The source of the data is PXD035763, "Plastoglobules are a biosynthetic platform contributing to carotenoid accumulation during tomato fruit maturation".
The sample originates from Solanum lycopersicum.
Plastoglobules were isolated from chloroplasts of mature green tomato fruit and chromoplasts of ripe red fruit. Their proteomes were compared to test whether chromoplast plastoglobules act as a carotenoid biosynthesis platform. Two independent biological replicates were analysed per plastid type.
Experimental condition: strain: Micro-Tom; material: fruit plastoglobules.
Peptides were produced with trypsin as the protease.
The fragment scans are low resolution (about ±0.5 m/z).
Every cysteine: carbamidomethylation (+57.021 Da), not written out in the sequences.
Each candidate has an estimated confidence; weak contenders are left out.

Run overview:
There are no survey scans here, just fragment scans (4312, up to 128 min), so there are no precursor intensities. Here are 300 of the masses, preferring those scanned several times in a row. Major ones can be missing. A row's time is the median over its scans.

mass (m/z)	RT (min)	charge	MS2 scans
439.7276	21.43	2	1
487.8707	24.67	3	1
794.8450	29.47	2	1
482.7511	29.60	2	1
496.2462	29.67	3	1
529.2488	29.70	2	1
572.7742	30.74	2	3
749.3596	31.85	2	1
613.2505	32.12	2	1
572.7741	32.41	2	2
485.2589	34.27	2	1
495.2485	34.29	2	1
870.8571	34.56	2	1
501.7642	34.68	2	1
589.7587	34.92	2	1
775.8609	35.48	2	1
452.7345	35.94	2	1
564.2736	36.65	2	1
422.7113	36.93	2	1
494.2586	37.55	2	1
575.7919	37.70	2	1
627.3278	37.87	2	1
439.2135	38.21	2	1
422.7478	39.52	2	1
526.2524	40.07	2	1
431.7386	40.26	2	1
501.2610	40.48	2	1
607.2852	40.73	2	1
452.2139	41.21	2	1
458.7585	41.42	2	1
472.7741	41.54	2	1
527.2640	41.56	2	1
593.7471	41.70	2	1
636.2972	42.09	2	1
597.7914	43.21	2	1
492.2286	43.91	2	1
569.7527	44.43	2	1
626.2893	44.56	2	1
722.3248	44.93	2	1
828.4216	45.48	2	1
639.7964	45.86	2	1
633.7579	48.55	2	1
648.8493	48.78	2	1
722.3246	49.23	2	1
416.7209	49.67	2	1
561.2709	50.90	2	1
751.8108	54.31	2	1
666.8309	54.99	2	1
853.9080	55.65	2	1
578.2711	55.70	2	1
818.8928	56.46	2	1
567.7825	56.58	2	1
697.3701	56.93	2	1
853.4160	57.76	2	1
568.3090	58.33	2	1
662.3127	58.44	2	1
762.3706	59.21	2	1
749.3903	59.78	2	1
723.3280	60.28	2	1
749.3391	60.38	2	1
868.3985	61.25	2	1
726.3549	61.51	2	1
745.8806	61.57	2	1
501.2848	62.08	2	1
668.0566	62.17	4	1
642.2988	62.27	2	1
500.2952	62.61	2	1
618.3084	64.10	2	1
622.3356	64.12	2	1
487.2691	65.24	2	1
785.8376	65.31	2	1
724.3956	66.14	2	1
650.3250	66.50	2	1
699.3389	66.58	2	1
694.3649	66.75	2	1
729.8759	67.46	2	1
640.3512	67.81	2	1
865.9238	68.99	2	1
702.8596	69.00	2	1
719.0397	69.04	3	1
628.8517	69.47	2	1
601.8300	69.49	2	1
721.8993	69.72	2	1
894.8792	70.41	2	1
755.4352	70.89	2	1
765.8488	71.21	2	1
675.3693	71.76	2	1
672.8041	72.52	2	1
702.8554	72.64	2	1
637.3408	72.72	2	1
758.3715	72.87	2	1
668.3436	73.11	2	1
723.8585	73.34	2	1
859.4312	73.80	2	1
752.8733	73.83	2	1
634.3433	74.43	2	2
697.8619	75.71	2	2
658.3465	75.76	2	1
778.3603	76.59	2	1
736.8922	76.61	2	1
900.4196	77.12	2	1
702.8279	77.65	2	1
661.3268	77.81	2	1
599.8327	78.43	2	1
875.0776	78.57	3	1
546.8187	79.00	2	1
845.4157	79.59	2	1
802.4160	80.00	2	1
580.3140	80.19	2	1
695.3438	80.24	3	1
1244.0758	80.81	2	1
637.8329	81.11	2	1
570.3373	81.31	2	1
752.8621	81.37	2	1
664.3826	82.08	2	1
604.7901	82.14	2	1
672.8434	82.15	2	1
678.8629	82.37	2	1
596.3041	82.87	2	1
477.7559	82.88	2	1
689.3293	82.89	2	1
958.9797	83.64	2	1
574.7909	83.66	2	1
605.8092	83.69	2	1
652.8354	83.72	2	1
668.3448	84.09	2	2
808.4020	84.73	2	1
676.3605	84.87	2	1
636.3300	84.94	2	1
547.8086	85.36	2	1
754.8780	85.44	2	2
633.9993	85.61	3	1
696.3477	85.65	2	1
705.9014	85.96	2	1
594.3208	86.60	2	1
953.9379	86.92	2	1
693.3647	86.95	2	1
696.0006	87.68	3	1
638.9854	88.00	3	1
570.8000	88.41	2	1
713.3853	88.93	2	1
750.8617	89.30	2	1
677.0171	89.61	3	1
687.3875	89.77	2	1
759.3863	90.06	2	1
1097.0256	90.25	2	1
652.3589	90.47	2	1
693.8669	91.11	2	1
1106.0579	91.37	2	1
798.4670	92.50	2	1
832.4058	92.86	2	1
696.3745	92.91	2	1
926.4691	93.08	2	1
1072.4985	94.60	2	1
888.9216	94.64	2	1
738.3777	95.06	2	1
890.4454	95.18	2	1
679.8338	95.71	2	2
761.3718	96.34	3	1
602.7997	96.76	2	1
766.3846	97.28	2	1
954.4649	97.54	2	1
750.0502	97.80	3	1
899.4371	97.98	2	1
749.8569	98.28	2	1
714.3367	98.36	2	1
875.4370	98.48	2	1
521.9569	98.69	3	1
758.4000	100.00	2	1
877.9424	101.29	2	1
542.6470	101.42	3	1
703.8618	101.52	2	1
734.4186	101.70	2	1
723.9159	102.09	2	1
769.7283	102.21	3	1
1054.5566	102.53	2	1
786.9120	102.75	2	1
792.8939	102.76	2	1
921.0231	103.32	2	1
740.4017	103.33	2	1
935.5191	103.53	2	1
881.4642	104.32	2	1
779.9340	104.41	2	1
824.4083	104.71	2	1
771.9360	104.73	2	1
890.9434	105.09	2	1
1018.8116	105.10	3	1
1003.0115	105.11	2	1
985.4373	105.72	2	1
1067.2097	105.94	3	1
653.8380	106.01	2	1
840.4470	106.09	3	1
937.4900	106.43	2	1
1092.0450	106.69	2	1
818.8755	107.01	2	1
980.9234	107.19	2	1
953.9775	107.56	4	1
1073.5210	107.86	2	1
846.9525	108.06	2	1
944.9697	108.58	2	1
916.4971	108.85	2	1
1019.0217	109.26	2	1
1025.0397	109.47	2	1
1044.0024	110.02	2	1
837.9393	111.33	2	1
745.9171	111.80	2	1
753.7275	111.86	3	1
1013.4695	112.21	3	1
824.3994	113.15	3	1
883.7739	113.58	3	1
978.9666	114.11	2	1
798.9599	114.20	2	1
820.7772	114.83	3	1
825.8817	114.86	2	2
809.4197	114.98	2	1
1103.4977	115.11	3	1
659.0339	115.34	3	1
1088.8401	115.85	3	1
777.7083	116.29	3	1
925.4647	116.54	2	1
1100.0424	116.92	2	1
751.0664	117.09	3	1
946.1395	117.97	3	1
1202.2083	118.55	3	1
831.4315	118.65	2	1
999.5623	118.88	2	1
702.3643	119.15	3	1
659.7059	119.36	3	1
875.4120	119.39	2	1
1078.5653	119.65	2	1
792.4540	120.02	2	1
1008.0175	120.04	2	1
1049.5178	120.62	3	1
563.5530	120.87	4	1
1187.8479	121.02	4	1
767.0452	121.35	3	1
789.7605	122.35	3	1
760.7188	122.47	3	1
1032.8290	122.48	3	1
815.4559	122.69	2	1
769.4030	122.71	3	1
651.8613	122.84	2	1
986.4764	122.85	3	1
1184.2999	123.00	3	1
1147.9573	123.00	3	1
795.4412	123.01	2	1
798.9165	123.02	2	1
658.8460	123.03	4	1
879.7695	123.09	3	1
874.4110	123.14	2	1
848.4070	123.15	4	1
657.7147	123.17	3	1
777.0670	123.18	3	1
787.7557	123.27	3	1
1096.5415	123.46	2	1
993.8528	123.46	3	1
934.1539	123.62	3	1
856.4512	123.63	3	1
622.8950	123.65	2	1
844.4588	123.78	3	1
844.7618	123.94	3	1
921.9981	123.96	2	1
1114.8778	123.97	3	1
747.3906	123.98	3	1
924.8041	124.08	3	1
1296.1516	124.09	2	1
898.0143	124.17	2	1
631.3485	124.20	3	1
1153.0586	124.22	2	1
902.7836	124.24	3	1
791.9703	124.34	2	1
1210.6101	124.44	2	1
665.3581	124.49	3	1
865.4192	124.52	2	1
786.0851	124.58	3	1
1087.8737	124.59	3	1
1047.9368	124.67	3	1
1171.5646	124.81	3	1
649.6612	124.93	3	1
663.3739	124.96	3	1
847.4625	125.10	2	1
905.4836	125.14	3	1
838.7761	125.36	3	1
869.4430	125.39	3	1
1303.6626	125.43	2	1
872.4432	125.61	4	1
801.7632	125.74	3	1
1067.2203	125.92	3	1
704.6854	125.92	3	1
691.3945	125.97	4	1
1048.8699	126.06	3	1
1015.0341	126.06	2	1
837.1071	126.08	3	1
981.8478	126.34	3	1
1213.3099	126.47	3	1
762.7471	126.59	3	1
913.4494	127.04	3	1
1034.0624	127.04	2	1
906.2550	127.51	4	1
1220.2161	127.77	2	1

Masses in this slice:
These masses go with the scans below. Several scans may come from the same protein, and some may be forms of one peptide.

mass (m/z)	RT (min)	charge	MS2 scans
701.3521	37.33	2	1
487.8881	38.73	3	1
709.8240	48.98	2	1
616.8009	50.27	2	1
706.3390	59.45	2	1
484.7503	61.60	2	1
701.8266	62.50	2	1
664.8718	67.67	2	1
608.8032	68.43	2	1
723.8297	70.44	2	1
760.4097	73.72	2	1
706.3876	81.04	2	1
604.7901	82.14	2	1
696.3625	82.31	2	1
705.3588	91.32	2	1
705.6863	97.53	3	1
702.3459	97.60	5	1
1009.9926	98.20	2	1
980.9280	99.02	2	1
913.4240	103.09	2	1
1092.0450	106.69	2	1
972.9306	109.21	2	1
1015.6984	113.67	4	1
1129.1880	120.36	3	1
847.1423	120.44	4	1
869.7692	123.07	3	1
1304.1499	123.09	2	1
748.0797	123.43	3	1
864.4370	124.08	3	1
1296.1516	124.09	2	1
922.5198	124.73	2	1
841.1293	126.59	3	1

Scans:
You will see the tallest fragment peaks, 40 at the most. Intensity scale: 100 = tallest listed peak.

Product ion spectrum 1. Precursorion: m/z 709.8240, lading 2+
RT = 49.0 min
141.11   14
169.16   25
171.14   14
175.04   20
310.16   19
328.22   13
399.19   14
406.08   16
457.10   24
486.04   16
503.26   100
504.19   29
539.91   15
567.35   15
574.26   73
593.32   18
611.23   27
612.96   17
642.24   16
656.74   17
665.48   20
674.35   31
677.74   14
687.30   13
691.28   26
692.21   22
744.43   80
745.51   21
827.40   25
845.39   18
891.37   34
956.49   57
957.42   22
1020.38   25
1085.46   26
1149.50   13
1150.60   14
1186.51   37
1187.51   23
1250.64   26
Sequences that fit:
- APTEEM[Oxidation]GLAPACR 0.99
From: Tocopherol cyclase (LOC101263925, A0A3Q7HS19)
Assignments:
m/z 175.04: y1+ +R
m/z 406.08: y3+ +AC
m/z 503.26: y4+ +P
m/z 574.26: y5+ +A
m/z 687.30: y6+ +L
m/z 744.43: y7+ +G
m/z 891.37: y8+ +M[Oxidation]
m/z 1020.38: y9+ +E
m/z 1149.50: y10+ +E
m/z 1250.64: y11+ +T
m/z 674.35: y12++ +P
m/z 169.16: b2+ +AP
m/z 399.19: b4+ +TE
m/z 845.39: b8+
m/z 665.48: y12-H2O++
m/z 827.40: b8-H2O+
m/z 141.11: a2+
m/z 504.19: y4+ 13C
m/z 745.51: y7+ 13C

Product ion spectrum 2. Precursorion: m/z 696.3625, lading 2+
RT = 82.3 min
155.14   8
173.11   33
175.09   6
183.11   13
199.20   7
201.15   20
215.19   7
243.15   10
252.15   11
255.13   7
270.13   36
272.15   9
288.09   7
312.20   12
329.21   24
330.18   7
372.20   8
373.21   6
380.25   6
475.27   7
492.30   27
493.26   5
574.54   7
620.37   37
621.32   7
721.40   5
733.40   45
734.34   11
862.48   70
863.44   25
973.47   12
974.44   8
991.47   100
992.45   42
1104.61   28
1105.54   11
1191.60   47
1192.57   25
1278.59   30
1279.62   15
Sequences that fit:
- LSSLEELQYGPR 0.99
From: Tocopherol cyclase (LOC101263925, A0A3Q7HS19)
Assignments:
m/z 175.09: y1+ +R
m/z 272.15: y2+ +P
m/z 329.21: y3+ +G
m/z 492.30: y4+ +Y
m/z 620.37: y5+ +Q
m/z 733.40: y6+ +L
m/z 862.48: y7+ +E
m/z 991.47: y8+ +E
m/z 1104.61: y9+ +L
m/z 1191.60: y10+ +S
m/z 1278.59: y11+ +S
m/z 201.15: b2+ +LS
m/z 288.09: b3+ +S
m/z 255.13: y2-NH3+
m/z 312.20: y3-NH3+
m/z 475.27: y4-NH3+
m/z 973.47: y8-H2O+
m/z 183.11: b2-H2O+
m/z 270.13: b3-H2O+
m/z 173.11: a2+
m/z 493.26: y4+ 13C
m/z 621.32: y5+ 13C
m/z 734.34: y6+ 13C
m/z 863.44: y7+ 13C
m/z 992.45: y8+ 13C
m/z 1105.54: y9+ 13C
m/z 1192.57: y10+ 13C
m/z 1279.62: y11+ 13C

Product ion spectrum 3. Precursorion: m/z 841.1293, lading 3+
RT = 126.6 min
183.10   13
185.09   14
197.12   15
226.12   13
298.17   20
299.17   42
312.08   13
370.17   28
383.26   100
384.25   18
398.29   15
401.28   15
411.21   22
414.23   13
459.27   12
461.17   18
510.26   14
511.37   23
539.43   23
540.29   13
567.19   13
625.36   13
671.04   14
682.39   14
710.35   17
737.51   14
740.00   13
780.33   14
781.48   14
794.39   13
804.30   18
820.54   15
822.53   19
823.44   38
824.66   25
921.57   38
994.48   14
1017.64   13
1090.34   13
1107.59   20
Sequences that fit:
- AINVPVDLDGIFSCVPSLLKPPGL 0.90
From: Tocopherol cyclase (LOC101263925, A0A3Q7HS19)
Assignments:
m/z 383.26: y4+
m/z 511.37: y5+ +K
m/z 737.51: y7+ +LL
m/z 921.57: y9+ +PS
m/z 185.09: b2+ +AI
m/z 299.17: b3+ +N
m/z 398.29: b4+ +V
m/z 822.53: b8+
m/z 994.48: b10+ +DG
m/z 1107.59: b11+ +I
m/z 625.36: y12-H2O++
m/z 384.25: y4+ 13C

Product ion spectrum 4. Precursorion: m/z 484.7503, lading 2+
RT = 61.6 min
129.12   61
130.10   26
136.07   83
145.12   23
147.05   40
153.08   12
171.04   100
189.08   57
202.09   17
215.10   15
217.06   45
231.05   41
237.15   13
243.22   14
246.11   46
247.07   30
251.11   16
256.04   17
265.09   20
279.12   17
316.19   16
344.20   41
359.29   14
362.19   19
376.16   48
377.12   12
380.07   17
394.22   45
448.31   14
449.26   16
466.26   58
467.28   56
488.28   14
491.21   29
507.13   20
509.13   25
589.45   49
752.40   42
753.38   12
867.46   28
Sequences that fit:
- TDYTEIVK 0.99
From: Tocopherol cyclase (LOC101263925, A0A3Q7HS19)
Assignments:
m/z 147.05: y1+ +K
m/z 246.11: y2+ +V
m/z 359.29: y3+ +I
m/z 488.28: y4+ +E
m/z 589.45: y5+ +T
m/z 752.40: y6+ +Y
m/z 867.46: y7+ +D
m/z 217.06: b2+ +TD
m/z 380.07: b3+ +Y
m/z 129.12: y1-H2O+
m/z 362.19: b3-H2O+
m/z 189.08: a2+
m/z 136.07: Y immonium
m/z 753.38: y6+ 13C

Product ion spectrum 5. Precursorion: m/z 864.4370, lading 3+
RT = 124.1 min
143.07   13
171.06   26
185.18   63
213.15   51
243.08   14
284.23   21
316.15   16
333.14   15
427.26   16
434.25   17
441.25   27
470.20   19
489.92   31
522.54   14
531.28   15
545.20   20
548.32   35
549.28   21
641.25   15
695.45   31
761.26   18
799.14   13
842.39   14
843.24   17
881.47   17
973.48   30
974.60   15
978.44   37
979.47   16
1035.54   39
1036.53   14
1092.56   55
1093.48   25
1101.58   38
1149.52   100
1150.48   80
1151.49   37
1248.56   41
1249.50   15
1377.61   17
Sequences that fit:
- VILDVTSNMAGLEVGGGPWFNTWK 0.99
From: Tocopherol cyclase (LOC101263925, A0A3Q7HS19)
Assignments:
m/z 333.14: y2+ +WK
m/z 434.25: y3+ +T
m/z 548.32: y4+ +N
m/z 695.45: y5+ +F
m/z 881.47: y6+ +W
m/z 978.44: y7+ +P
m/z 489.92: y7++
m/z 1035.54: y8+ +G
m/z 1092.56: y9+ +G
m/z 1149.52: y10+ +G
m/z 1248.56: y11+ +V
m/z 1377.61: y12+ +E
m/z 213.15: b2+ +VI
m/z 441.25: b4+ +LD
m/z 641.25: b6+ +VT
m/z 842.39: b8+ +SN
m/z 973.48: b9+ +M
m/z 1101.58: b11+ +AG
m/z 316.15: y2-NH3+
m/z 531.28: y4-NH3+
m/z 185.18: a2+
m/z 974.60: b9+ 13C
m/z 979.47: y7+ 13C
m/z 1036.53: y8+ 13C
m/z 1093.48: y9+ 13C
m/z 1150.48: y10+ 13C
m/z 1249.50: y11+ 13C

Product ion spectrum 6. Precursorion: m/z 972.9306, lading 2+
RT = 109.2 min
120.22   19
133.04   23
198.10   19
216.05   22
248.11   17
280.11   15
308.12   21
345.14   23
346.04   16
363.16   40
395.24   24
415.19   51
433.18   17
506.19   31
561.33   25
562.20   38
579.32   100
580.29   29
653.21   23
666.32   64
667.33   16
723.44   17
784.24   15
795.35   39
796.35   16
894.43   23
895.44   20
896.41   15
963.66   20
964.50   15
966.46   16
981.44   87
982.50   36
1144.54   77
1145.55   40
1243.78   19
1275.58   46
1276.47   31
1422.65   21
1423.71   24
Sequences that fit:
- QSFCFMYSVESPSFTK 0.99
From: Tocopherol cyclase (LOC101263925, A0A3Q7HS19)
Assignments:
m/z 248.11: y2+ +TK
m/z 395.24: y3+ +F
m/z 579.32: y5+ +PS
m/z 666.32: y6+ +S
m/z 795.35: y7+ +E
m/z 894.43: y8+ +V
m/z 981.44: y9+ +S
m/z 1144.54: y10+ +Y
m/z 1275.58: y11+ +M
m/z 1422.65: y12+ +F
m/z 216.05: b2+ +QS
m/z 363.16: b3+ +F
m/z 561.33: y5-H2O+
m/z 198.10: b2-H2O+
m/z 345.14: b3-H2O+
m/z 506.19: b4-NH3+
m/z 653.21: b5-NH3+
m/z 784.24: b6-NH3+
m/z 120.22: F immonium
m/z 580.29: y5+ 13C
m/z 667.33: y6+ 13C
m/z 796.35: y7+ 13C
m/z 982.50: y9+ 13C
m/z 1145.55: y10+ 13C
m/z 1276.47: y11+ 13C

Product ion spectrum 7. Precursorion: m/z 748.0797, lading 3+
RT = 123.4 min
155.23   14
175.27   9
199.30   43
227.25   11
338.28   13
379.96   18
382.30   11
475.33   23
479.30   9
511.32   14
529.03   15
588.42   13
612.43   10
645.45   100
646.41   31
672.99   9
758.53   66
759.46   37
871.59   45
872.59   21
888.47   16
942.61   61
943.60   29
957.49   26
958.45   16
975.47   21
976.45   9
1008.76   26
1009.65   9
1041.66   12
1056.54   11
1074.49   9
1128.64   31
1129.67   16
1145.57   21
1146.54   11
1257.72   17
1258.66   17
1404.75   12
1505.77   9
Sequences that fit:
- LLPGLNETFESVALIGIHYR 0.99
From: Tocopherol cyclase (LOC101263925, A0A3Q7HS19)
Assignments:
m/z 175.27: y1+ +R
m/z 338.28: y2+ +Y
m/z 475.33: y3+ +H
m/z 588.42: y4+ +I
m/z 645.45: y5+ +G
m/z 758.53: y6+ +I
m/z 379.96: y6++
m/z 871.59: y7+ +L
m/z 942.61: y8+ +A
m/z 1041.66: y9+ +V
m/z 1128.64: y10+ +S
m/z 1257.72: y11+ +E
m/z 1404.75: y12+ +F
m/z 1505.77: y13+ +T
m/z 1008.76: y18++
m/z 672.99: y18+++
m/z 227.25: b2+ +LL
m/z 199.30: a2+
m/z 646.41: y5+ 13C
m/z 759.46: y6+ 13C
m/z 872.59: y7+ 13C
m/z 943.60: y8+ 13C
m/z 1129.67: y10+ 13C

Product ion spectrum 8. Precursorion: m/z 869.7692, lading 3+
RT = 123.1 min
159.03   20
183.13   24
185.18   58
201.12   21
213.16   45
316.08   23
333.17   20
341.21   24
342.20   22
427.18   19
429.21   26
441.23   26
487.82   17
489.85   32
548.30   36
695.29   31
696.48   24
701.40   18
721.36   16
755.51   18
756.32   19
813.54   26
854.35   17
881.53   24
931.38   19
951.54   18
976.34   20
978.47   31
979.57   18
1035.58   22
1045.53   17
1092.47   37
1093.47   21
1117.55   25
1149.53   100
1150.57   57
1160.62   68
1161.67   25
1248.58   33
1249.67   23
Relative to scan 5, the neutral mass is about 16.00 Da heavier. Shared peaks include scan 5's y5+, y6+, y7+, y7++, y8+, y9+, y10+ and y11+. Moved by the same mass: that scan's b11+ to 1117.55.
Sequences that fit:
- VILDVTSNM[Oxidation]AGLEVGGGPWFNTWK 0.99
From: Tocopherol cyclase (LOC101263925, A0A3Q7HS19)
Assignments:
m/z 333.17: y2+ +WK
m/z 548.30: y4+ +NT
m/z 695.29: y5+ +F
m/z 881.53: y6+ +W
m/z 978.47: y7+ +P
m/z 489.85: y7++
m/z 1035.58: y8+ +G
m/z 1092.47: y9+ +G
m/z 1149.53: y10+ +G
m/z 1248.58: y11+ +V
m/z 213.16: b2+ +VI
m/z 441.23: b4+ +LD
m/z 1117.55: b11+
m/z 316.08: y2-NH3+
m/z 931.38: y17-H2O++
m/z 185.18: a2+
m/z 721.36: b14-H2O++ or b14-NH3++
m/z 159.03: W immonium
m/z 979.57: y7+ 13C
m/z 1093.47: y9+ 13C
m/z 1150.57: y10+ 13C
m/z 1249.67: y11+ 13C

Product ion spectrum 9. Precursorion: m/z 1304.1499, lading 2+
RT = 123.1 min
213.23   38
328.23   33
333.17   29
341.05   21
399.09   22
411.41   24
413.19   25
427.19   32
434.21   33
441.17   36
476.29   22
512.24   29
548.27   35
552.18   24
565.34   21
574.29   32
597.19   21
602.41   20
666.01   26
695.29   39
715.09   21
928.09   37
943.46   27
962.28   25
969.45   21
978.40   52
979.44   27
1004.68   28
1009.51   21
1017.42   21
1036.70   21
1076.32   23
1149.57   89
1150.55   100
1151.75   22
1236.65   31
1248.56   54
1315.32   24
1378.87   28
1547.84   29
Same neutral mass as scan 8, at another charge and at about the same time. Recurring here: scan 8's b2+, b4+, y2+, y4+, y5+, y7+, y10+ and y11+.
Sequences that fit:
- VILDVTSNM[Oxidation]AGLEVGGGPWFNTWK 0.90
From: Tocopherol cyclase (LOC101263925, A0A3Q7HS19)
Assignments:
m/z 333.17: y2+ +WK
m/z 434.21: y3+ +T
m/z 548.27: y4+ +N
m/z 695.29: y5+ +F
m/z 978.40: y7+ +PW
m/z 1149.57: y10+ +GGG
m/z 1248.56: y11+ +V
m/z 1547.84: y14+ +GLE
m/z 213.23: b2+ +VI
m/z 441.17: b4+ +LD
m/z 1017.42: y8-H2O+
m/z 413.19: a4+
m/z 512.24: a5+
m/z 979.44: y7+ 13C

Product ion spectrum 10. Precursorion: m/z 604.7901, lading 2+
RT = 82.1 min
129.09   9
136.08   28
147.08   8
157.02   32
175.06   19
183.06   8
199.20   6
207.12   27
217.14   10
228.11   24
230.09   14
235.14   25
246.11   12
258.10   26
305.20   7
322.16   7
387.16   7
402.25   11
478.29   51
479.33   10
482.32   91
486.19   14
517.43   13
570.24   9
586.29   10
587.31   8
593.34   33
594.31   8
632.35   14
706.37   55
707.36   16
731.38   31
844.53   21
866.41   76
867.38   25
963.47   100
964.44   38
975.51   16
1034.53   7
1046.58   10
Sequences that fit:
- SSAPCLDGVFR 0.99
From: Cathepsin D Inhibitor (cathDInh, Q9LEG1)
Assignments:
m/z 322.16: y2+ +FR
m/z 478.29: y4+ +GV
m/z 593.34: y5+ +D
m/z 706.37: y6+ +L
m/z 866.41: y7+ +C
m/z 963.47: y8+ +P
m/z 482.32: y8++
m/z 246.11: b3+ +SSA
m/z 731.38: b7+
m/z 305.20: y2-NH3+
m/z 228.11: b3-H2O+
m/z 147.08: a2+
m/z 157.02: b2-H2O+ or y1-H2O+
m/z 175.06: b2+ or y1+
m/z 479.33: y4+ 13C
m/z 594.31: y5+ 13C
m/z 707.36: y6+ 13C
m/z 867.38: y7+ 13C
m/z 964.44: y8+ 13C

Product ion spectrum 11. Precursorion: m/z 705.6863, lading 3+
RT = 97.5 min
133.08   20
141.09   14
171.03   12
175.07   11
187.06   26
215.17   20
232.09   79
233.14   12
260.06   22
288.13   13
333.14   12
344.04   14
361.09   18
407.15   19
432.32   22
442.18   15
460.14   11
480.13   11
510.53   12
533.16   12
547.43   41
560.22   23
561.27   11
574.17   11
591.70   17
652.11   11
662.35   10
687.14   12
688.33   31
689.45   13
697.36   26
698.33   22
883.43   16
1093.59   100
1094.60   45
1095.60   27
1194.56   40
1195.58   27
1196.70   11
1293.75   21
Sequences that fit:
- CVTEGFQVTPLWHQGSIR 0.99
From: Tocopherol cyclase (LOC101263925, A0A3Q7HS19)
Assignments:
m/z 175.07: y1+ +R
m/z 288.13: y2+ +I
m/z 432.32: y4+ +GS
m/z 697.36: y6+ +HQ
m/z 883.43: y7+ +W
m/z 442.18: y7++
m/z 1093.59: y9+ +PL
m/z 547.43: y9++
m/z 1194.56: y10+ +T
m/z 1293.75: y11+ +V
m/z 260.06: b2+ +CV
m/z 361.09: b3+ +T
m/z 133.08: a1+
m/z 232.09: a2+
m/z 333.14: a3+
m/z 560.22: y5+ or b10++
m/z 1094.60: y9+ 13C
m/z 1195.58: y10+ 13C

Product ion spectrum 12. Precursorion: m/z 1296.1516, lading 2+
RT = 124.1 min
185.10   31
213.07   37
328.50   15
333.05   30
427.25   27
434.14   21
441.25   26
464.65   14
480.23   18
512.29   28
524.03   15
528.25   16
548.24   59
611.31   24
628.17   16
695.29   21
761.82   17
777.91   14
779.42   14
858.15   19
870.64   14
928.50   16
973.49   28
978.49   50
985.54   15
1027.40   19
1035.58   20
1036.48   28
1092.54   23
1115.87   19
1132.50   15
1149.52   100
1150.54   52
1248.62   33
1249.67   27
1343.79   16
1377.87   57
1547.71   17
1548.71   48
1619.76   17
The same neutral mass as scan 5, at another charge and at about the same time. Recurring here: scan 5's y4+, y5+, y7+, y8+, y9+, y10+, y11+ and y12+.
Sequences that fit:
- VILDVTSNMAGLEVGGGPWFNTWK 0.99
From: Tocopherol cyclase (LOC101263925, A0A3Q7HS19)
Assignments:
m/z 333.05: y2+ +WK
m/z 434.14: y3+ +T
m/z 548.24: y4+ +N
m/z 695.29: y5+ +F
m/z 978.49: y7+ +PW
m/z 1035.58: y8+ +G
m/z 1092.54: y9+ +G
m/z 1149.52: y10+ +G
m/z 1248.62: y11+ +V
m/z 1377.87: y12+ +E
m/z 1547.71: y14+ +GL
m/z 213.07: b2+ +VI
m/z 441.25: b4+ +LD
m/z 973.49: b9+
m/z 1343.79: b13+
m/z 1132.50: y10-NH3+
m/z 1027.40: b10-NH3+
m/z 185.10: a2+
m/z 512.29: a5+
m/z 1150.54: y10+ 13C
m/z 1249.67: y11+ 13C

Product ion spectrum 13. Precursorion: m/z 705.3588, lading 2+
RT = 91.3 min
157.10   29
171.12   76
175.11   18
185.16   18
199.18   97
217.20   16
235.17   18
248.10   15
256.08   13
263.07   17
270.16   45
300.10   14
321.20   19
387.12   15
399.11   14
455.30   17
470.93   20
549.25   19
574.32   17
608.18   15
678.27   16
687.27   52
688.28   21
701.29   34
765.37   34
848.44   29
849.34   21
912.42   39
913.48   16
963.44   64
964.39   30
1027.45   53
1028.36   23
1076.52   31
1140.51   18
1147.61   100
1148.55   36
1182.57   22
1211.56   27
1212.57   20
Sequences that fit:
- VVALDFSENM[Oxidation]LR 0.99
From: Methyltransferase type 11 domain-containing protein (LOC101254310, A0A3Q7I0I6)
Assignments:
m/z 175.11: y1+ +R
m/z 549.25: y4+ +NM[Oxidation]L
m/z 678.27: y5+ +E
m/z 765.37: y6+ +S
m/z 912.42: y7+ +F
m/z 1027.45: y8+ +D
m/z 1140.51: y9+ +L
m/z 1211.56: y10+ +A
m/z 199.18: b2+ +VV
m/z 270.16: b3+ +A
m/z 157.10: y1-H2O+
m/z 171.12: a2+
m/z 913.48: y7+ 13C
m/z 1028.36: y8+ 13C
m/z 1212.57: y10+ 13C

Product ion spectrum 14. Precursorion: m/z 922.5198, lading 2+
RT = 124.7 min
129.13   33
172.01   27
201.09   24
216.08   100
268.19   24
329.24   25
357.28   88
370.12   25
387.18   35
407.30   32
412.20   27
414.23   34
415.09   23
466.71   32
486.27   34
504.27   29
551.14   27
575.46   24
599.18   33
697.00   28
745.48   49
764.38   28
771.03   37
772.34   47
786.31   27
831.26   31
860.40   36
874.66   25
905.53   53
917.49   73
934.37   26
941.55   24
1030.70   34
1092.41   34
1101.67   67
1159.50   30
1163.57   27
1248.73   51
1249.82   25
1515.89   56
Sequences that fit:
- TNIPGIFAIGDVAAFPLK 0.99
From: monodehydroascorbate reductase (NADH) (MDHAR, A0A3Q7HU15)
Assignments:
m/z 357.28: y3+ +PLK
m/z 504.27: y4+ +F
m/z 575.46: y5+ +A
m/z 745.48: y7+ +VA
m/z 860.40: y8+ +D
m/z 917.49: y9+ +G
m/z 1030.70: y10+ +I
m/z 1101.67: y11+ +A
m/z 1248.73: y12+ +F
m/z 1515.89: y15+ +PGI
m/z 216.08: b2+ +TN
m/z 329.24: b3+ +I
m/z 129.13: y1-H2O+
m/z 486.27: y4-H2O+
m/z 1249.82: y12+ 13C

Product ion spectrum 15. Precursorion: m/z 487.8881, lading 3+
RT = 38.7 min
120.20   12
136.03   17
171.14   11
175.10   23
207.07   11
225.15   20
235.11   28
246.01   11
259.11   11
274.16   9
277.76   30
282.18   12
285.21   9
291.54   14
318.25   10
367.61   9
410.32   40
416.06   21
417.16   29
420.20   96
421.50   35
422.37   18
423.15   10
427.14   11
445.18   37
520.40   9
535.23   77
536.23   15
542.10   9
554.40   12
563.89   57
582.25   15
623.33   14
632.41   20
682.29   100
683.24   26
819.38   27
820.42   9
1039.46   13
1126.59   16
Sequences that fit:
- TPHSGYHFDGSTR 0.99
From: Tocopherol cyclase (LOC101263925, A0A3Q7HS19)
Assignments:
m/z 175.10: y1+ +R
m/z 420.20: y4+ +GST
m/z 535.23: y5+ +D
m/z 682.29: y6+ +F
m/z 819.38: y7+ +H
m/z 410.32: y7++
m/z 274.16: y7+++
m/z 1039.46: y9+ +GY
m/z 520.40: y9++
m/z 1126.59: y10+ +S
m/z 563.89: y10++
m/z 632.41: y11++ +H
m/z 259.11: y2-NH3+
m/z 623.33: y11-H2O++
m/z 171.14: a2+
m/z 120.20: F immonium
m/z 136.03: Y immonium
m/z 536.23: y5+ 13C
m/z 683.24: y6+ 13C
m/z 820.42: y7+ 13C

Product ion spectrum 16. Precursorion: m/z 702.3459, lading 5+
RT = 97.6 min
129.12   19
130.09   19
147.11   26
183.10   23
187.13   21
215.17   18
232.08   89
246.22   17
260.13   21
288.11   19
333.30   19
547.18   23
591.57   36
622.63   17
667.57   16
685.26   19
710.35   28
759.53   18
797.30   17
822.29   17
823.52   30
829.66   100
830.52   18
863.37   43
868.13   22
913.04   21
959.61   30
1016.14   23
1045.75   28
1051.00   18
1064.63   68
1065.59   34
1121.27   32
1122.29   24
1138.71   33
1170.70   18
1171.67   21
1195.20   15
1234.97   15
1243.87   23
Against scan 11, the neutral mass is about 1392.66 Da heavier. Recurring here: that scan's b2+. Moved by the same mass, divided by the ion's charge: that scan's y7++ to 1138.71 (y19++ here), y9++ to 1243.87 (y21++ here).
Sequences that fit:
- CVTEGFQVTPLWHQGSIRDDGRTDYTEIVK 0.90
From: Tocopherol cyclase (LOC101263925, A0A3Q7HS19)
Assignments:
m/z 147.11: y1+ +K
m/z 246.22: y2+ +V
m/z 591.57: y10++
m/z 913.04: y16++
m/z 1045.75: y18++ +HQ
m/z 1138.71: y19++ +W
m/z 759.53: y19+++
m/z 1195.20: y20++ +L
m/z 797.30: y20+++
m/z 1243.87: y21++ +P
m/z 829.66: y21+++
m/z 863.37: y22+++ +T
m/z 260.13: b2+ +CV
m/z 547.18: b5+ +TEG
m/z 822.29: b7+ +FQ
m/z 1121.27: b29+++
m/z 129.12: y1-H2O+
m/z 232.08: a2+
m/z 333.30: a3+

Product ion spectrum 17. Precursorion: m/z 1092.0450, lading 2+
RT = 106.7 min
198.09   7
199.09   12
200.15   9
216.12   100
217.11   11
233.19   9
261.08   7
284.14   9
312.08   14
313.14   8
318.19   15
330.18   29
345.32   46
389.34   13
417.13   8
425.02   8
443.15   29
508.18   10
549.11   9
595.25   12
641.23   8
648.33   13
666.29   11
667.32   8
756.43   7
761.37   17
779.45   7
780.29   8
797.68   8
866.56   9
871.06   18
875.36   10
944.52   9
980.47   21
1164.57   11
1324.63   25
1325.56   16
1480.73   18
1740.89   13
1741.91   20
Sequences that fit:
- NTNLPYGVCAINSLASYPTK 0.99
From: Low-temperature-induced cysteine proteinase-like (LOC101246497, A0A3Q7F355)
Assignments:
m/z 345.32: y3+ +PTK
m/z 508.18: y4+ +Y
m/z 595.25: y5+ +S
m/z 666.29: y6+ +A
m/z 779.45: y7+ +L
m/z 866.56: y8+ +S
m/z 980.47: y9+ +N
m/z 1164.57: y11+ +AI
m/z 1324.63: y12+ +C
m/z 1480.73: y14+ +GV
m/z 1740.89: y16+ +PY
m/z 871.06: y16++
m/z 216.12: b2+ +NT
m/z 330.18: b3+ +N
m/z 443.15: b4+ +L
m/z 648.33: y6-H2O+
m/z 761.37: y7-H2O+
m/z 198.09: b2-H2O+
m/z 199.09: b2-NH3+
m/z 312.08: b3-H2O+
m/z 425.02: b4-H2O+
m/z 1325.56: y12+ 13C

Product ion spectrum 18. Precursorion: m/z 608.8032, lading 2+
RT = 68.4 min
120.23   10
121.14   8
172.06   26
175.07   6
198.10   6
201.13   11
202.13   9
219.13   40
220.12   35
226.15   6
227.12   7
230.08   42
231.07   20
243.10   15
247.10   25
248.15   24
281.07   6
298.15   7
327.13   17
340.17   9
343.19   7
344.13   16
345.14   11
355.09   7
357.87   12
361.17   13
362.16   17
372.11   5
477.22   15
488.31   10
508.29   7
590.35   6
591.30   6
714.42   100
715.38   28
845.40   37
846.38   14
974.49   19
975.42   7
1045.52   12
Sequences that fit:
- GNAEMPEIVTR 0.99
From: Tocopherol cyclase (LOC101263925, A0A3Q7HS19)
Assignments:
m/z 175.07: y1+ +R
m/z 488.31: y4+ +IVT
m/z 714.42: y6+ +PE
m/z 357.87: y6++
m/z 845.40: y7+ +M
m/z 974.49: y8+ +E
m/z 1045.52: y9+ +A
m/z 172.06: b2+ +GN
m/z 243.10: b3+ +A
m/z 372.11: b4+ +E
m/z 226.15: b3-NH3+
m/z 355.09: b4-NH3+
m/z 344.13: a4+
m/z 715.38: y6+ 13C
m/z 846.38: y7+ 13C
m/z 975.42: y8+ 13C

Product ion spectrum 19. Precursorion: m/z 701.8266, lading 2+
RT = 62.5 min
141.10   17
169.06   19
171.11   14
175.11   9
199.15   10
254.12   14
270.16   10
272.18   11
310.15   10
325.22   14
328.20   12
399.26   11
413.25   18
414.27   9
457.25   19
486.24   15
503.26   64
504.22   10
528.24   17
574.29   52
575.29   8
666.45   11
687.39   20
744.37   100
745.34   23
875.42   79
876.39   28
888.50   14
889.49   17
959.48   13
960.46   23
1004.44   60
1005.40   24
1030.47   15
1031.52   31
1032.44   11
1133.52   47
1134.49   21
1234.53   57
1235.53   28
Relative to scan 1, the neutral mass is about 15.99 Da lighter. The peaks in common include that scan's b2+, b4+, y1+, y4+, y5+, y6+ and y7+. Moved by the same mass, divided by the ion's charge: scan 1's y8+ to 875.42, y9+ to 1004.44, y10+ to 1133.52, y11+ to 1234.53, y12++ to 666.45.
Sequences that fit:
- APTEEMGLAPACR 0.99
From: Tocopherol cyclase (LOC101263925, A0A3Q7HS19)
Assignments:
m/z 175.11: y1+ +R
m/z 503.26: y4+ +PAC
m/z 574.29: y5+ +A
m/z 687.39: y6+ +L
m/z 744.37: y7+ +G
m/z 875.42: y8+ +M
m/z 1004.44: y9+ +E
m/z 1133.52: y10+ +E
m/z 1234.53: y11+ +T
m/z 666.45: y12++ +P
m/z 169.06: b2+ +AP
m/z 270.16: b3+ +T
m/z 399.26: b4+ +E
m/z 528.24: b5+ +E
m/z 486.24: y4-NH3+
m/z 141.10: a2+
m/z 504.22: y4+ 13C
m/z 575.29: y5+ 13C
m/z 745.34: y7+ 13C
m/z 876.39: y8+ 13C
m/z 1005.40: y9+ 13C
m/z 1134.49: y10+ 13C
m/z 1235.53: y11+ 13C

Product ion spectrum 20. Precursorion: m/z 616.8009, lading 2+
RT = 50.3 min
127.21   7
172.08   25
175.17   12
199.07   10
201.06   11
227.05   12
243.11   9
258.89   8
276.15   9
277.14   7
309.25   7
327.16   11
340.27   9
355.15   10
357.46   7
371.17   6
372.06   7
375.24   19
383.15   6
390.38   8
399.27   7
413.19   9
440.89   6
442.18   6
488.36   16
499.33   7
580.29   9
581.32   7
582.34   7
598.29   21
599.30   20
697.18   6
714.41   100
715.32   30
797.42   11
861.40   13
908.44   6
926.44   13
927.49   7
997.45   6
Compared with scan 18, this peptide measures about 16.00 Da heavier. Shared peaks include scan 18's b2+, b3+, b4+, y1+, y4+ and y6+. Moved by the same mass: scan 18's y7+ to 861.40.
Sequences that fit:
- GNAEM[Oxidation]PEIVTR 0.99
From: Tocopherol cyclase (LOC101263925, A0A3Q7HS19)
Assignments:
m/z 175.17: y1+ +R
m/z 276.15: y2+ +T
m/z 375.24: y3+ +V
m/z 488.36: y4+ +I
m/z 309.25: y5++ +E
m/z 714.41: y6+ +P
m/z 861.40: y7+ +M[Oxidation]
m/z 172.08: b2+ +GN
m/z 243.11: b3+ +A
m/z 372.06: b4+ +E
m/z 355.15: b4-NH3+
m/z 598.29: b6-H2O+
m/z 715.32: y6+ 13C

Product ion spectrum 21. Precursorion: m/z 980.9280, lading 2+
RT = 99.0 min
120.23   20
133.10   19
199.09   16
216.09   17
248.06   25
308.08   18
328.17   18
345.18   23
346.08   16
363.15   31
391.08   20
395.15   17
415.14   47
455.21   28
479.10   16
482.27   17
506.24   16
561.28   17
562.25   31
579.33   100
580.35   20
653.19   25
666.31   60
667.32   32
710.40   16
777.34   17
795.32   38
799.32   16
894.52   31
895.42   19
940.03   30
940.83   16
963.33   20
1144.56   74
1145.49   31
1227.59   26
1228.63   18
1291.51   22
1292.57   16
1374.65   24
Relative to scan 6, this peptide measures about 15.99 Da heavier. Recurring here: that scan's b3+, y2+, y3+, y5+, y6+, y7+, y8+ and y10+. Shifted by that mass: that scan's y11+ to 1291.51.
Sequences that fit:
- QSFCFM[Oxidation]YSVESPSFTK 0.99
From: Tocopherol cyclase (LOC101263925, A0A3Q7HS19)
Assignments:
m/z 248.06: y2+ +TK
m/z 395.15: y3+ +F
m/z 482.27: y4+ +S
m/z 579.33: y5+ +P
m/z 666.31: y6+ +S
m/z 795.32: y7+ +E
m/z 894.52: y8+ +V
m/z 1144.56: y10+ +YS
m/z 1291.51: y11+ +M[Oxidation]
m/z 216.09: b2+ +QS
m/z 363.15: b3+ +F
m/z 561.28: y5-H2O+
m/z 562.25: y5-NH3+
m/z 777.34: y7-H2O+
m/z 199.09: b2-NH3+
m/z 345.18: b3-H2O+
m/z 506.24: b4-NH3+
m/z 653.19: b5-NH3+
m/z 799.32: b6-H2O+
m/z 963.33: b7-NH3+
m/z 120.23: F immonium
m/z 580.35: y5+ 13C
m/z 667.32: y6+ 13C
m/z 895.42: y8+ 13C
m/z 1145.49: y10+ 13C
m/z 1292.57: y11+ 13C

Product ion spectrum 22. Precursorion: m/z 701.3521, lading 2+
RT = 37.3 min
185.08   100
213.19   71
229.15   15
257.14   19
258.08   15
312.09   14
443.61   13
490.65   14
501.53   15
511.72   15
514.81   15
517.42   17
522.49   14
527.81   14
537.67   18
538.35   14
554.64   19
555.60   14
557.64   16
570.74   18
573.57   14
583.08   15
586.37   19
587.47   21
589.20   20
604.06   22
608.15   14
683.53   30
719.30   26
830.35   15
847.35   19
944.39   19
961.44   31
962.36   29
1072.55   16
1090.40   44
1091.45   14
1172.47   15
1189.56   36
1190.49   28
Sequences that fit:
- LVVENQDSNQQK 0.99
From: Peroxin/Ferlin domain-containing protein (A0A3Q7HXB6)
Assignments:
m/z 517.42: y4+
m/z 719.30: y6+ +DS
m/z 847.35: y7+ +Q
m/z 961.44: y8+ +N
m/z 1090.40: y9+ +E
m/z 1189.56: y10+ +V
m/z 213.19: b2+ +LV
m/z 312.09: b3+ +V
m/z 257.14: y2-H2O+
m/z 830.35: y7-NH3+
m/z 944.39: y8-NH3+
m/z 1072.55: y9-H2O+
m/z 538.35: b5-NH3+
m/z 185.08: a2+
m/z 586.37: y5-H2O+ or y10-H2O++
m/z 1091.45: y9+ 13C
m/z 1190.49: y10+ 13C

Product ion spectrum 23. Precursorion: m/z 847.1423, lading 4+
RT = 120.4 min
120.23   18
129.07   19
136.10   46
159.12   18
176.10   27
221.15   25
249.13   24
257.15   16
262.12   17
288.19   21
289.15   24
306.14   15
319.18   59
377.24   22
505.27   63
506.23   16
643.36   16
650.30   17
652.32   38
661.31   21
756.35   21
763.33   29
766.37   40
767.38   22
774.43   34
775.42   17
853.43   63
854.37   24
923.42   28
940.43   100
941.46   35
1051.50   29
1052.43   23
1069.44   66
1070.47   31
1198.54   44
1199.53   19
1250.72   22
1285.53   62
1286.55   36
Sequences that fit:
- FTGVGAQILGADDKYICQYSEESSNFWGSR 0.90
From: Tocopherol cyclase (LOC101263925, A0A3Q7HS19)
Assignments:
m/z 262.12: y2+ +SR
m/z 319.18: y3+ +G
m/z 505.27: y4+ +W
m/z 652.32: y5+ +F
m/z 766.37: y6+ +N
m/z 853.43: y7+ +S
m/z 940.43: y8+ +S
m/z 1069.44: y9+ +E
m/z 1198.54: y10+ +E
m/z 1285.53: y11+ +S
m/z 249.13: b2+ +FT
m/z 306.14: b3+ +G
m/z 661.31: b7+
m/z 774.43: b8+ +I
m/z 923.42: y8-NH3+
m/z 288.19: b3-H2O+
m/z 289.15: b3-NH3+
m/z 756.35: b8-H2O+
m/z 221.15: a2+
m/z 377.24: a4+
m/z 643.36: b7-H2O+ or y11++
m/z 1051.50: y9-H2O+ or b19++
m/z 136.10: Y immonium
m/z 159.12: W immonium
m/z 506.23: y4+ 13C
m/z 767.38: y6+ 13C
m/z 775.42: b8+ 13C
m/z 854.37: y7+ 13C
m/z 941.46: y8+ 13C
m/z 1070.47: y9+ 13C
m/z 1199.53: y10+ 13C
m/z 1286.55: y11+ 13C

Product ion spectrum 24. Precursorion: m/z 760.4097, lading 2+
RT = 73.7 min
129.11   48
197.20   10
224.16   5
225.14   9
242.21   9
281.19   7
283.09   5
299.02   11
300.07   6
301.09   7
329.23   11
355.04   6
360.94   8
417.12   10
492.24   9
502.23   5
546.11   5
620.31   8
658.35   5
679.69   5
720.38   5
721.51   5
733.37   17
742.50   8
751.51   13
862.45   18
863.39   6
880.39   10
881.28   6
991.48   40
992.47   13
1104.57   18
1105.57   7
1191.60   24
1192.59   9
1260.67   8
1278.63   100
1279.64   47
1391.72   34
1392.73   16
Against scan 2, this peptide measures about 128.09 Da heavier. Recurring here: scan 2's y4+, y5+, y6+, y7+, y8+, y9+ and y11+.
Sequences that fit:
- KLSSLEELQYGPR 0.99
From: Tocopherol cyclase (LOC101263925, A0A3Q7HS19)
Assignments:
m/z 492.24: y4+
m/z 620.31: y5+ +Q
m/z 733.37: y6+ +L
m/z 862.45: y7+ +E
m/z 991.48: y8+ +E
m/z 1104.57: y9+ +L
m/z 1278.63: y11+ +SS
m/z 1391.72: y12+ +L
m/z 242.21: b2+ +KL
m/z 658.35: b6+
m/z 1260.67: y11-H2O+
m/z 224.16: b2-H2O+
m/z 225.14: b2-NH3+
m/z 301.09: a3+
m/z 329.23: y3+ or b3+
m/z 1191.60: y10+ or b10+
m/z 751.51: precursor-H2O++
m/z 863.39: y7+ 13C
m/z 992.47: y8+ 13C
m/z 1105.57: y9+ 13C
m/z 1279.64: y11+ 13C
m/z 1392.73: y12+ 13C

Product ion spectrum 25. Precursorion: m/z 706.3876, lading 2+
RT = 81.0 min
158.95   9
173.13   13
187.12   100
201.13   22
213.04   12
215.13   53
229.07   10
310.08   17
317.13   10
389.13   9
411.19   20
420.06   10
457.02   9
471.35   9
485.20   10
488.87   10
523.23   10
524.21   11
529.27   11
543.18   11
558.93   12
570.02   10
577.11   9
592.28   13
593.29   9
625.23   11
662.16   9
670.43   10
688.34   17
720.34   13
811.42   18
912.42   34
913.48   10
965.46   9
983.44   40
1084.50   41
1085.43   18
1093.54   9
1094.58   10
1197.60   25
Sequences that fit:
- TLLTATGETITYK 0.99
From: monodehydroascorbate reductase (NADH) (LOC101253550, A0A3Q7FAA6)
Assignments:
m/z 524.21: y4+
m/z 625.23: y5+ +T
m/z 811.42: y7+ +GE
m/z 912.42: y8+ +T
m/z 983.44: y9+ +A
m/z 1084.50: y10+ +T
m/z 1197.60: y11+ +L
m/z 215.13: b2+ +TL
m/z 965.46: y9-H2O+
m/z 187.12: a2+
m/z 310.08: y2+ or b3-H2O+
m/z 411.19: y3+ or b4-H2O+
m/z 913.48: y8+ 13C
m/z 1085.43: y10+ 13C

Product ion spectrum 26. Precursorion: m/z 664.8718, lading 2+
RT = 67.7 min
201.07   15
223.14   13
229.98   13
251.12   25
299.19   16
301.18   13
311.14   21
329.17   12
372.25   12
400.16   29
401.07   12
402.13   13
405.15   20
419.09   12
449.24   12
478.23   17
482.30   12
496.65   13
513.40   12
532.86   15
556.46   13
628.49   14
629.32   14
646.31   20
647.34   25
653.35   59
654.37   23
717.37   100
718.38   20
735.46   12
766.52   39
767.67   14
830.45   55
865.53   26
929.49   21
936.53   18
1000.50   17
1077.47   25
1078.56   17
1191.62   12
Sequences that fit:
- VTQAVLPGM[Oxidation]IQR 0.95
From: Uncharacterized protein (LOC101255347, A0A3Q7FZZ4)
Assignments:
m/z 717.37: y6+
m/z 830.45: y7+ +L
m/z 929.49: y8+ +V
m/z 1000.50: y9+ +A
m/z 201.07: b2+ +VT
m/z 329.17: b3+ +Q
m/z 400.16: b4+ +A
m/z 766.52: b8+
m/z 311.14: b3-H2O+
m/z 482.30: b5-NH3+
m/z 301.18: a3+
m/z 372.25: a4+
m/z 718.38: y6+ 13C
m/z 767.67: b8+ 13C

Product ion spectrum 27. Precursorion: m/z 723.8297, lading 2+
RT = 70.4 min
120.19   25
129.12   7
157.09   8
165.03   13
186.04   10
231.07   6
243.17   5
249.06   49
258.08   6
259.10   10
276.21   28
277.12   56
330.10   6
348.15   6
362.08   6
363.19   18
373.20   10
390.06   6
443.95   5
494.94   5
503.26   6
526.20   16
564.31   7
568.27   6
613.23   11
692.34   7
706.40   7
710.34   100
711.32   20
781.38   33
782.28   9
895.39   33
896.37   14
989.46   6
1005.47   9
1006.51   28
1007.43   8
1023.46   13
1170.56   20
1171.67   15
Sequences that fit:
- FEFQNAPSYSEK 0.99
From: Tocopherol cyclase (LOC101263925, A0A3Q7HS19)
Assignments:
m/z 276.21: y2+ +EK
m/z 363.19: y3+ +S
m/z 526.20: y4+ +Y
m/z 613.23: y5+ +S
m/z 710.34: y6+ +P
m/z 781.38: y7+ +A
m/z 895.39: y8+ +N
m/z 1023.46: y9+ +Q
m/z 1170.56: y10+ +F
m/z 277.12: b2+ +FE
m/z 129.12: y1-H2O+
m/z 258.08: y2-H2O+
m/z 692.34: y6-H2O+
m/z 1005.47: y9-H2O+
m/z 1006.51: y9-NH3+
m/z 503.26: y9-H2O++
m/z 249.06: a2+
m/z 259.10: b2-H2O+ or y2-NH3+
m/z 711.32: y6+ 13C
m/z 782.28: y7+ 13C
m/z 896.37: y8+ 13C
m/z 1007.43: y9-NH3+ 13C
m/z 1171.67: y10+ 13C

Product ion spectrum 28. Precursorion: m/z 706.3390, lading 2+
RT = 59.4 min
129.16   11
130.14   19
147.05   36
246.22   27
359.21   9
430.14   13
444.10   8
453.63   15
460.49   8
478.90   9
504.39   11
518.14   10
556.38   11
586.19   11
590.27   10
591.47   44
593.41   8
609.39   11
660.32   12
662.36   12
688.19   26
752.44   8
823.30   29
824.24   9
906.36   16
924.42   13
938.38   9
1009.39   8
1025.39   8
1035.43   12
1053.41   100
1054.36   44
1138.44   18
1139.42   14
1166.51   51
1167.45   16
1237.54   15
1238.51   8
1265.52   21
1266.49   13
Against scan 4, the neutral mass is about 443.18 Da heavier. Recurring here: that scan's y1+, y2+, y3+ and y6+. Moved by the same mass: that scan's b2+ to 660.32 (b6+ here), b3+ to 823.30 (b7+ here).
Sequences that fit:
- DDGRTDYTEIVK 0.99
From: Tocopherol cyclase (LOC101263925, A0A3Q7HS19)
Assignments:
m/z 147.05: y1+ +K
m/z 246.22: y2+ +V
m/z 359.21: y3+ +I
m/z 752.44: y6+ +YTE
m/z 591.47: y10++
m/z 444.10: b4+
m/z 660.32: b6+ +TD
m/z 823.30: b7+ +Y
m/z 924.42: b8+ +T
m/z 1053.41: b9+ +E
m/z 1166.51: b10+ +I
m/z 1265.52: b11+ +V
m/z 129.16: y1-H2O+
m/z 130.14: y1-NH3+
m/z 906.36: b8-H2O+
m/z 1035.43: b9-H2O+
m/z 1025.39: a9+
m/z 1237.54: a11+
m/z 824.24: b7+ 13C
m/z 1054.36: b9+ 13C
m/z 1167.45: b10+ 13C
m/z 1266.49: b11+ 13C

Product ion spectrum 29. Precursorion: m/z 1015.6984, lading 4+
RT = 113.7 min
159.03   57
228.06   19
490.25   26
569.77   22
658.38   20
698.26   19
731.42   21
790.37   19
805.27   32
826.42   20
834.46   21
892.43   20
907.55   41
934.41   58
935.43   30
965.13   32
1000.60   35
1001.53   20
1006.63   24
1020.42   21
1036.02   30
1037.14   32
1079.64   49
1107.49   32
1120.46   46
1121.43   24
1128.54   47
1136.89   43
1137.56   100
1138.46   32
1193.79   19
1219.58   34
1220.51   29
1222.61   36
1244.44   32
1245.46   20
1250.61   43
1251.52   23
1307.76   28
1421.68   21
Sequences that fit:
- GGLM[Oxidation]DPAFEWVINNGGIDSAADYAYTAHSQGHCNYNK 0.99
From: Low-temperature-induced cysteine proteinase-like (LOC101246497, A0A3Q7F355)
Assignments:
m/z 698.26: y5+
m/z 892.43: y7+ +GH
m/z 1020.42: y8+ +Q
m/z 1107.49: y9+ +S
m/z 1244.44: y10+ +H
m/z 907.55: y15++
m/z 965.13: y16++ +D
m/z 1000.60: y17++ +A
m/z 1036.02: y18++ +A
m/z 1079.64: y19++ +S
m/z 1136.89: y20++ +D
m/z 1193.79: y21++ +I
m/z 1250.61: y23++ +GG
m/z 834.46: y23+++
m/z 1307.76: y24++ +N
m/z 228.06: b3+ +GGL
m/z 490.25: b5+ +M[Oxidation]D
m/z 805.27: b8+ +PAF
m/z 934.41: b9+ +E
m/z 1120.46: b10+ +W
m/z 1219.58: b11+ +V
m/z 658.38: b7+ or y11++
m/z 790.37: y13++ or y21-H2O+++
m/z 159.03: W immonium
m/z 935.43: b9+ 13C
m/z 1121.43: b10+ 13C
m/z 1220.51: b11+ 13C
m/z 1245.46: y10+ 13C

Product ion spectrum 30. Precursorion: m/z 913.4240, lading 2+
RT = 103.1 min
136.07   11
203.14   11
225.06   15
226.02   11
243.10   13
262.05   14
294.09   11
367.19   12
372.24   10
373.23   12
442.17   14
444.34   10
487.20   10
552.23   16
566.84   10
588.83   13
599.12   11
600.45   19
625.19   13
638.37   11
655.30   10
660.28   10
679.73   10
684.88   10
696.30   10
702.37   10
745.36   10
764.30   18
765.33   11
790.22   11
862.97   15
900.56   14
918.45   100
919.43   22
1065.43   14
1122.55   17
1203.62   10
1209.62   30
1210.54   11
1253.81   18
Sequences that fit:
- QNFNLSGFPGPDEEFK 0.99
From: Methyltransferase type 11 domain-containing protein (LOC101254310, A0A3Q7I0I6)
Assignments:
m/z 294.09: y2+ +FK
m/z 552.23: y4+ +EE
m/z 764.30: y6+ +PD
m/z 918.45: y8+ +PG
m/z 1065.43: y9+ +F
m/z 1122.55: y10+ +G
m/z 1209.62: y11+ +S
m/z 243.10: b2+ +QN
m/z 225.06: b2-H2O+
m/z 372.24: b3-H2O+
m/z 373.23: b3-NH3+
m/z 487.20: b4-NH3+
m/z 765.33: y6+ 13C
m/z 919.43: y8+ 13C
m/z 1210.54: y11+ 13C

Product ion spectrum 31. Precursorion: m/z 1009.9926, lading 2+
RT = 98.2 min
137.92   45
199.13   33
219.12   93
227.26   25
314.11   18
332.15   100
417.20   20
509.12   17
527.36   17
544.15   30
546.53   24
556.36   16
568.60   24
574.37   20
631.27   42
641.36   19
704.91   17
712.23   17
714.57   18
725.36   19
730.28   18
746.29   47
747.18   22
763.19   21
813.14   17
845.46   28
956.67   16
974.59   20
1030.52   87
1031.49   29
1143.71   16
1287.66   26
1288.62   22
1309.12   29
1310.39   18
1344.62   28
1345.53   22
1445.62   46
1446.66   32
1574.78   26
Sequences that fit:
- AM[Oxidation]LLETGGSIGQVDSSYFK 0.99
From: Cathepsin D Inhibitor (cathDInh, Q9LEG1)
Assignments:
m/z 544.15: y4+
m/z 631.27: y5+ +S
m/z 746.29: y6+ +D
m/z 845.46: y7+ +V
m/z 1030.52: y9+ +GQ
m/z 1143.71: y10+ +I
m/z 1287.66: y12+ +GS
m/z 1344.62: y13+ +G
m/z 1445.62: y14+ +T
m/z 1574.78: y15+ +E
m/z 974.59: y18++ +M[Oxidation]LL
m/z 219.12: b2+ +AM[Oxidation]
m/z 332.15: b3+ +L
m/z 574.37: b5+ +LE
m/z 314.11: b3-H2O+
m/z 556.36: b5-H2O+
m/z 417.20: a4+
m/z 747.18: y6+ 13C
m/z 1031.49: y9+ 13C
m/z 1288.62: y12+ 13C
m/z 1345.53: y13+ 13C
m/z 1446.66: y14+ 13C

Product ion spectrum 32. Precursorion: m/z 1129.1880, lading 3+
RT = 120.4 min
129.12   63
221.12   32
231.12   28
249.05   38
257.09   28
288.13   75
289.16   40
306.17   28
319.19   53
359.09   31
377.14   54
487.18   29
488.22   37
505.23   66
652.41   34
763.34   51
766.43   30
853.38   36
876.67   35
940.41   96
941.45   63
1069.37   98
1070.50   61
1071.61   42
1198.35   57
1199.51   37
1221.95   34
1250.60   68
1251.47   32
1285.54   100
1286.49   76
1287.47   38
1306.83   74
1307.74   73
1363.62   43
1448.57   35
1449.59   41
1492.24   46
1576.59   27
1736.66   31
Same neutral mass as scan 23, in a different charge state and at about the same time. Recurring here: scan 23's y4+, y5+, y6+, y7+, y8+, y9+, y10+ and y11+.
Sequences that fit:
- FTGVGAQILGADDKYICQYSEESSNFWGSR 0.99
From: Tocopherol cyclase (LOC101263925, A0A3Q7HS19)
Assignments:
m/z 319.19: y3+ +GSR
m/z 505.23: y4+ +W
m/z 652.41: y5+ +F
m/z 766.43: y6+ +N
m/z 853.38: y7+ +S
m/z 940.41: y8+ +S
m/z 1069.37: y9+ +E
m/z 1198.35: y10+ +E
m/z 1285.54: y11+ +S
m/z 1448.57: y12+ +Y
m/z 1576.59: y13+ +Q
m/z 1736.66: y14+ +C
m/z 1221.95: y20++
m/z 1306.83: y22++ +LG
m/z 249.05: b2+ +FT
m/z 306.17: b3+ +G
m/z 487.18: y4-H2O+
m/z 488.22: y4-NH3+
m/z 231.12: b2-H2O+
m/z 288.13: b3-H2O+
m/z 221.12: a2+
m/z 941.45: y8+ 13C
m/z 1070.50: y9+ 13C
m/z 1199.51: y10+ 13C
m/z 1286.49: y11+ 13C

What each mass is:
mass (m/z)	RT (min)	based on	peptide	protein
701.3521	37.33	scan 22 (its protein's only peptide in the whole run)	LVVENQDSNQQK	Peroxin/Ferlin domain-containing protein (A0A3Q7HXB6) (rests on one peptide)
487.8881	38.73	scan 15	TPHSGYHFDGSTR	Tocopherol cyclase (A0A3Q7HS19)
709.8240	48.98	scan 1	APTEEM[Oxidation]GLAPACR	Tocopherol cyclase (A0A3Q7HS19)
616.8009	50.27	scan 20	GNAEM[Oxidation]PEIVTR	Tocopherol cyclase (A0A3Q7HS19)
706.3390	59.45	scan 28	DDGRTDYTEIVK	Tocopherol cyclase (A0A3Q7HS19)
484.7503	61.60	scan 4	TDYTEIVK	Tocopherol cyclase (A0A3Q7HS19)
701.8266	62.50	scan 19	APTEEMGLAPACR	Tocopherol cyclase (A0A3Q7HS19)
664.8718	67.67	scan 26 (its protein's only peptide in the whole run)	VTQAVLPGM[Oxidation]IQR	Uncharacterized protein (A0A3Q7FZZ4) (rests on one peptide)
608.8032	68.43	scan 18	GNAEMPEIVTR	Tocopherol cyclase (A0A3Q7HS19)
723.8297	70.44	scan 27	FEFQNAPSYSEK	Tocopherol cyclase (A0A3Q7HS19)
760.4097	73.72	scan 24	KLSSLEELQYGPR	Tocopherol cyclase (A0A3Q7HS19)
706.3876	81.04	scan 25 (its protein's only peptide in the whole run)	TLLTATGETITYK	monodehydroascorbate reductase (NADH) (A0A3Q7FAA6) (rests on one peptide)
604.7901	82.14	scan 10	SSAPCLDGVFR	cathDInh
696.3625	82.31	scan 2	LSSLEELQYGPR	Tocopherol cyclase (A0A3Q7HS19)
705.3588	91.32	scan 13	VVALDFSENM[Oxidation]LR	Methyltransferase type 11 domain-containing protein (A0A3Q7I0I6)
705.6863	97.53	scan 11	CVTEGFQVTPLWHQGSIR	Tocopherol cyclase (A0A3Q7HS19)
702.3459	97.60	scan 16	CVTEGFQVTPLWHQGSIRDDGRTDYTEIVK	Tocopherol cyclase (A0A3Q7HS19)
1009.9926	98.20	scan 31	AM[Oxidation]LLETGGSIGQVDSSYFK	cathDInh
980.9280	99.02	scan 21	QSFCFM[Oxidation]YSVESPSFTK	Tocopherol cyclase (A0A3Q7HS19)
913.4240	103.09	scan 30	QNFNLSGFPGPDEEFK	Methyltransferase type 11 domain-containing protein (A0A3Q7I0I6)
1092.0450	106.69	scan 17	NTNLPYGVCAINSLASYPTK	Low-temperature-induced cysteine proteinase-like (A0A3Q7F355)
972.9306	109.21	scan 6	QSFCFMYSVESPSFTK	Tocopherol cyclase (A0A3Q7HS19)
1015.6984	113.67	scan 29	GGLM[Oxidation]DPAFEWVINNGGIDSAADYAYTAHSQGHCNYNK	Low-temperature-induced cysteine proteinase-like (A0A3Q7F355)
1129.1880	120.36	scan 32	FTGVGAQILGADDKYICQYSEESSNFWGSR	Tocopherol cyclase (A0A3Q7HS19)
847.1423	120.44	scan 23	FTGVGAQILGADDKYICQYSEESSNFWGSR	Tocopherol cyclase (A0A3Q7HS19)
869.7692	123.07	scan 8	VILDVTSNM[Oxidation]AGLEVGGGPWFNTWK	Tocopherol cyclase (A0A3Q7HS19)
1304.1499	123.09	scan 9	VILDVTSNM[Oxidation]AGLEVGGGPWFNTWK	Tocopherol cyclase (A0A3Q7HS19)
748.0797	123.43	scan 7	LLPGLNETFESVALIGIHYR	Tocopherol cyclase (A0A3Q7HS19)
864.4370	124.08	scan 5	VILDVTSNMAGLEVGGGPWFNTWK	Tocopherol cyclase (A0A3Q7HS19)
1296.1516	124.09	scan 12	VILDVTSNMAGLEVGGGPWFNTWK	Tocopherol cyclase (A0A3Q7HS19)
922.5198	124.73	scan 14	TNIPGIFAIGDVAAFPLK	MDHAR
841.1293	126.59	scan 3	AINVPVDLDGIFSCVPSLLKPPGL	Tocopherol cyclase (A0A3Q7HS19)

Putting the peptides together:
- Scans 1, 2, 3, 4, 5, 6, 7, 8, 9, 11, 12, 15, 16, 18, 19, 20, 21, 23, 24, 27, 28 and 32: 15 peptides of Tocopherol cyclase (LOC101263925, A0A3Q7HS19). These scans cover residues 87-99, 116-174, 204-233, 291-302, 337-356, 405-417 and 440-498 of its 498 residues.
- Scans 10 and 31: 2 peptides of Cathepsin D Inhibitor (cathDInh, Q9LEG1). These scans cover residues 76-86 and 142-160 of its 220 residues.
- Scans 13 and 30: 2 peptides of Methyltransferase type 11 domain-containing protein (LOC101254310, A0A3Q7I0I6). These scans cover residues 147-162 and 199-210 of its 339 residues.
- Scans 17 and 29: 2 peptides of Low-temperature-induced cysteine proteinase-like (LOC101246497, A0A3Q7F355). These scans cover residues 211-247 and 346-365 of its 500 residues.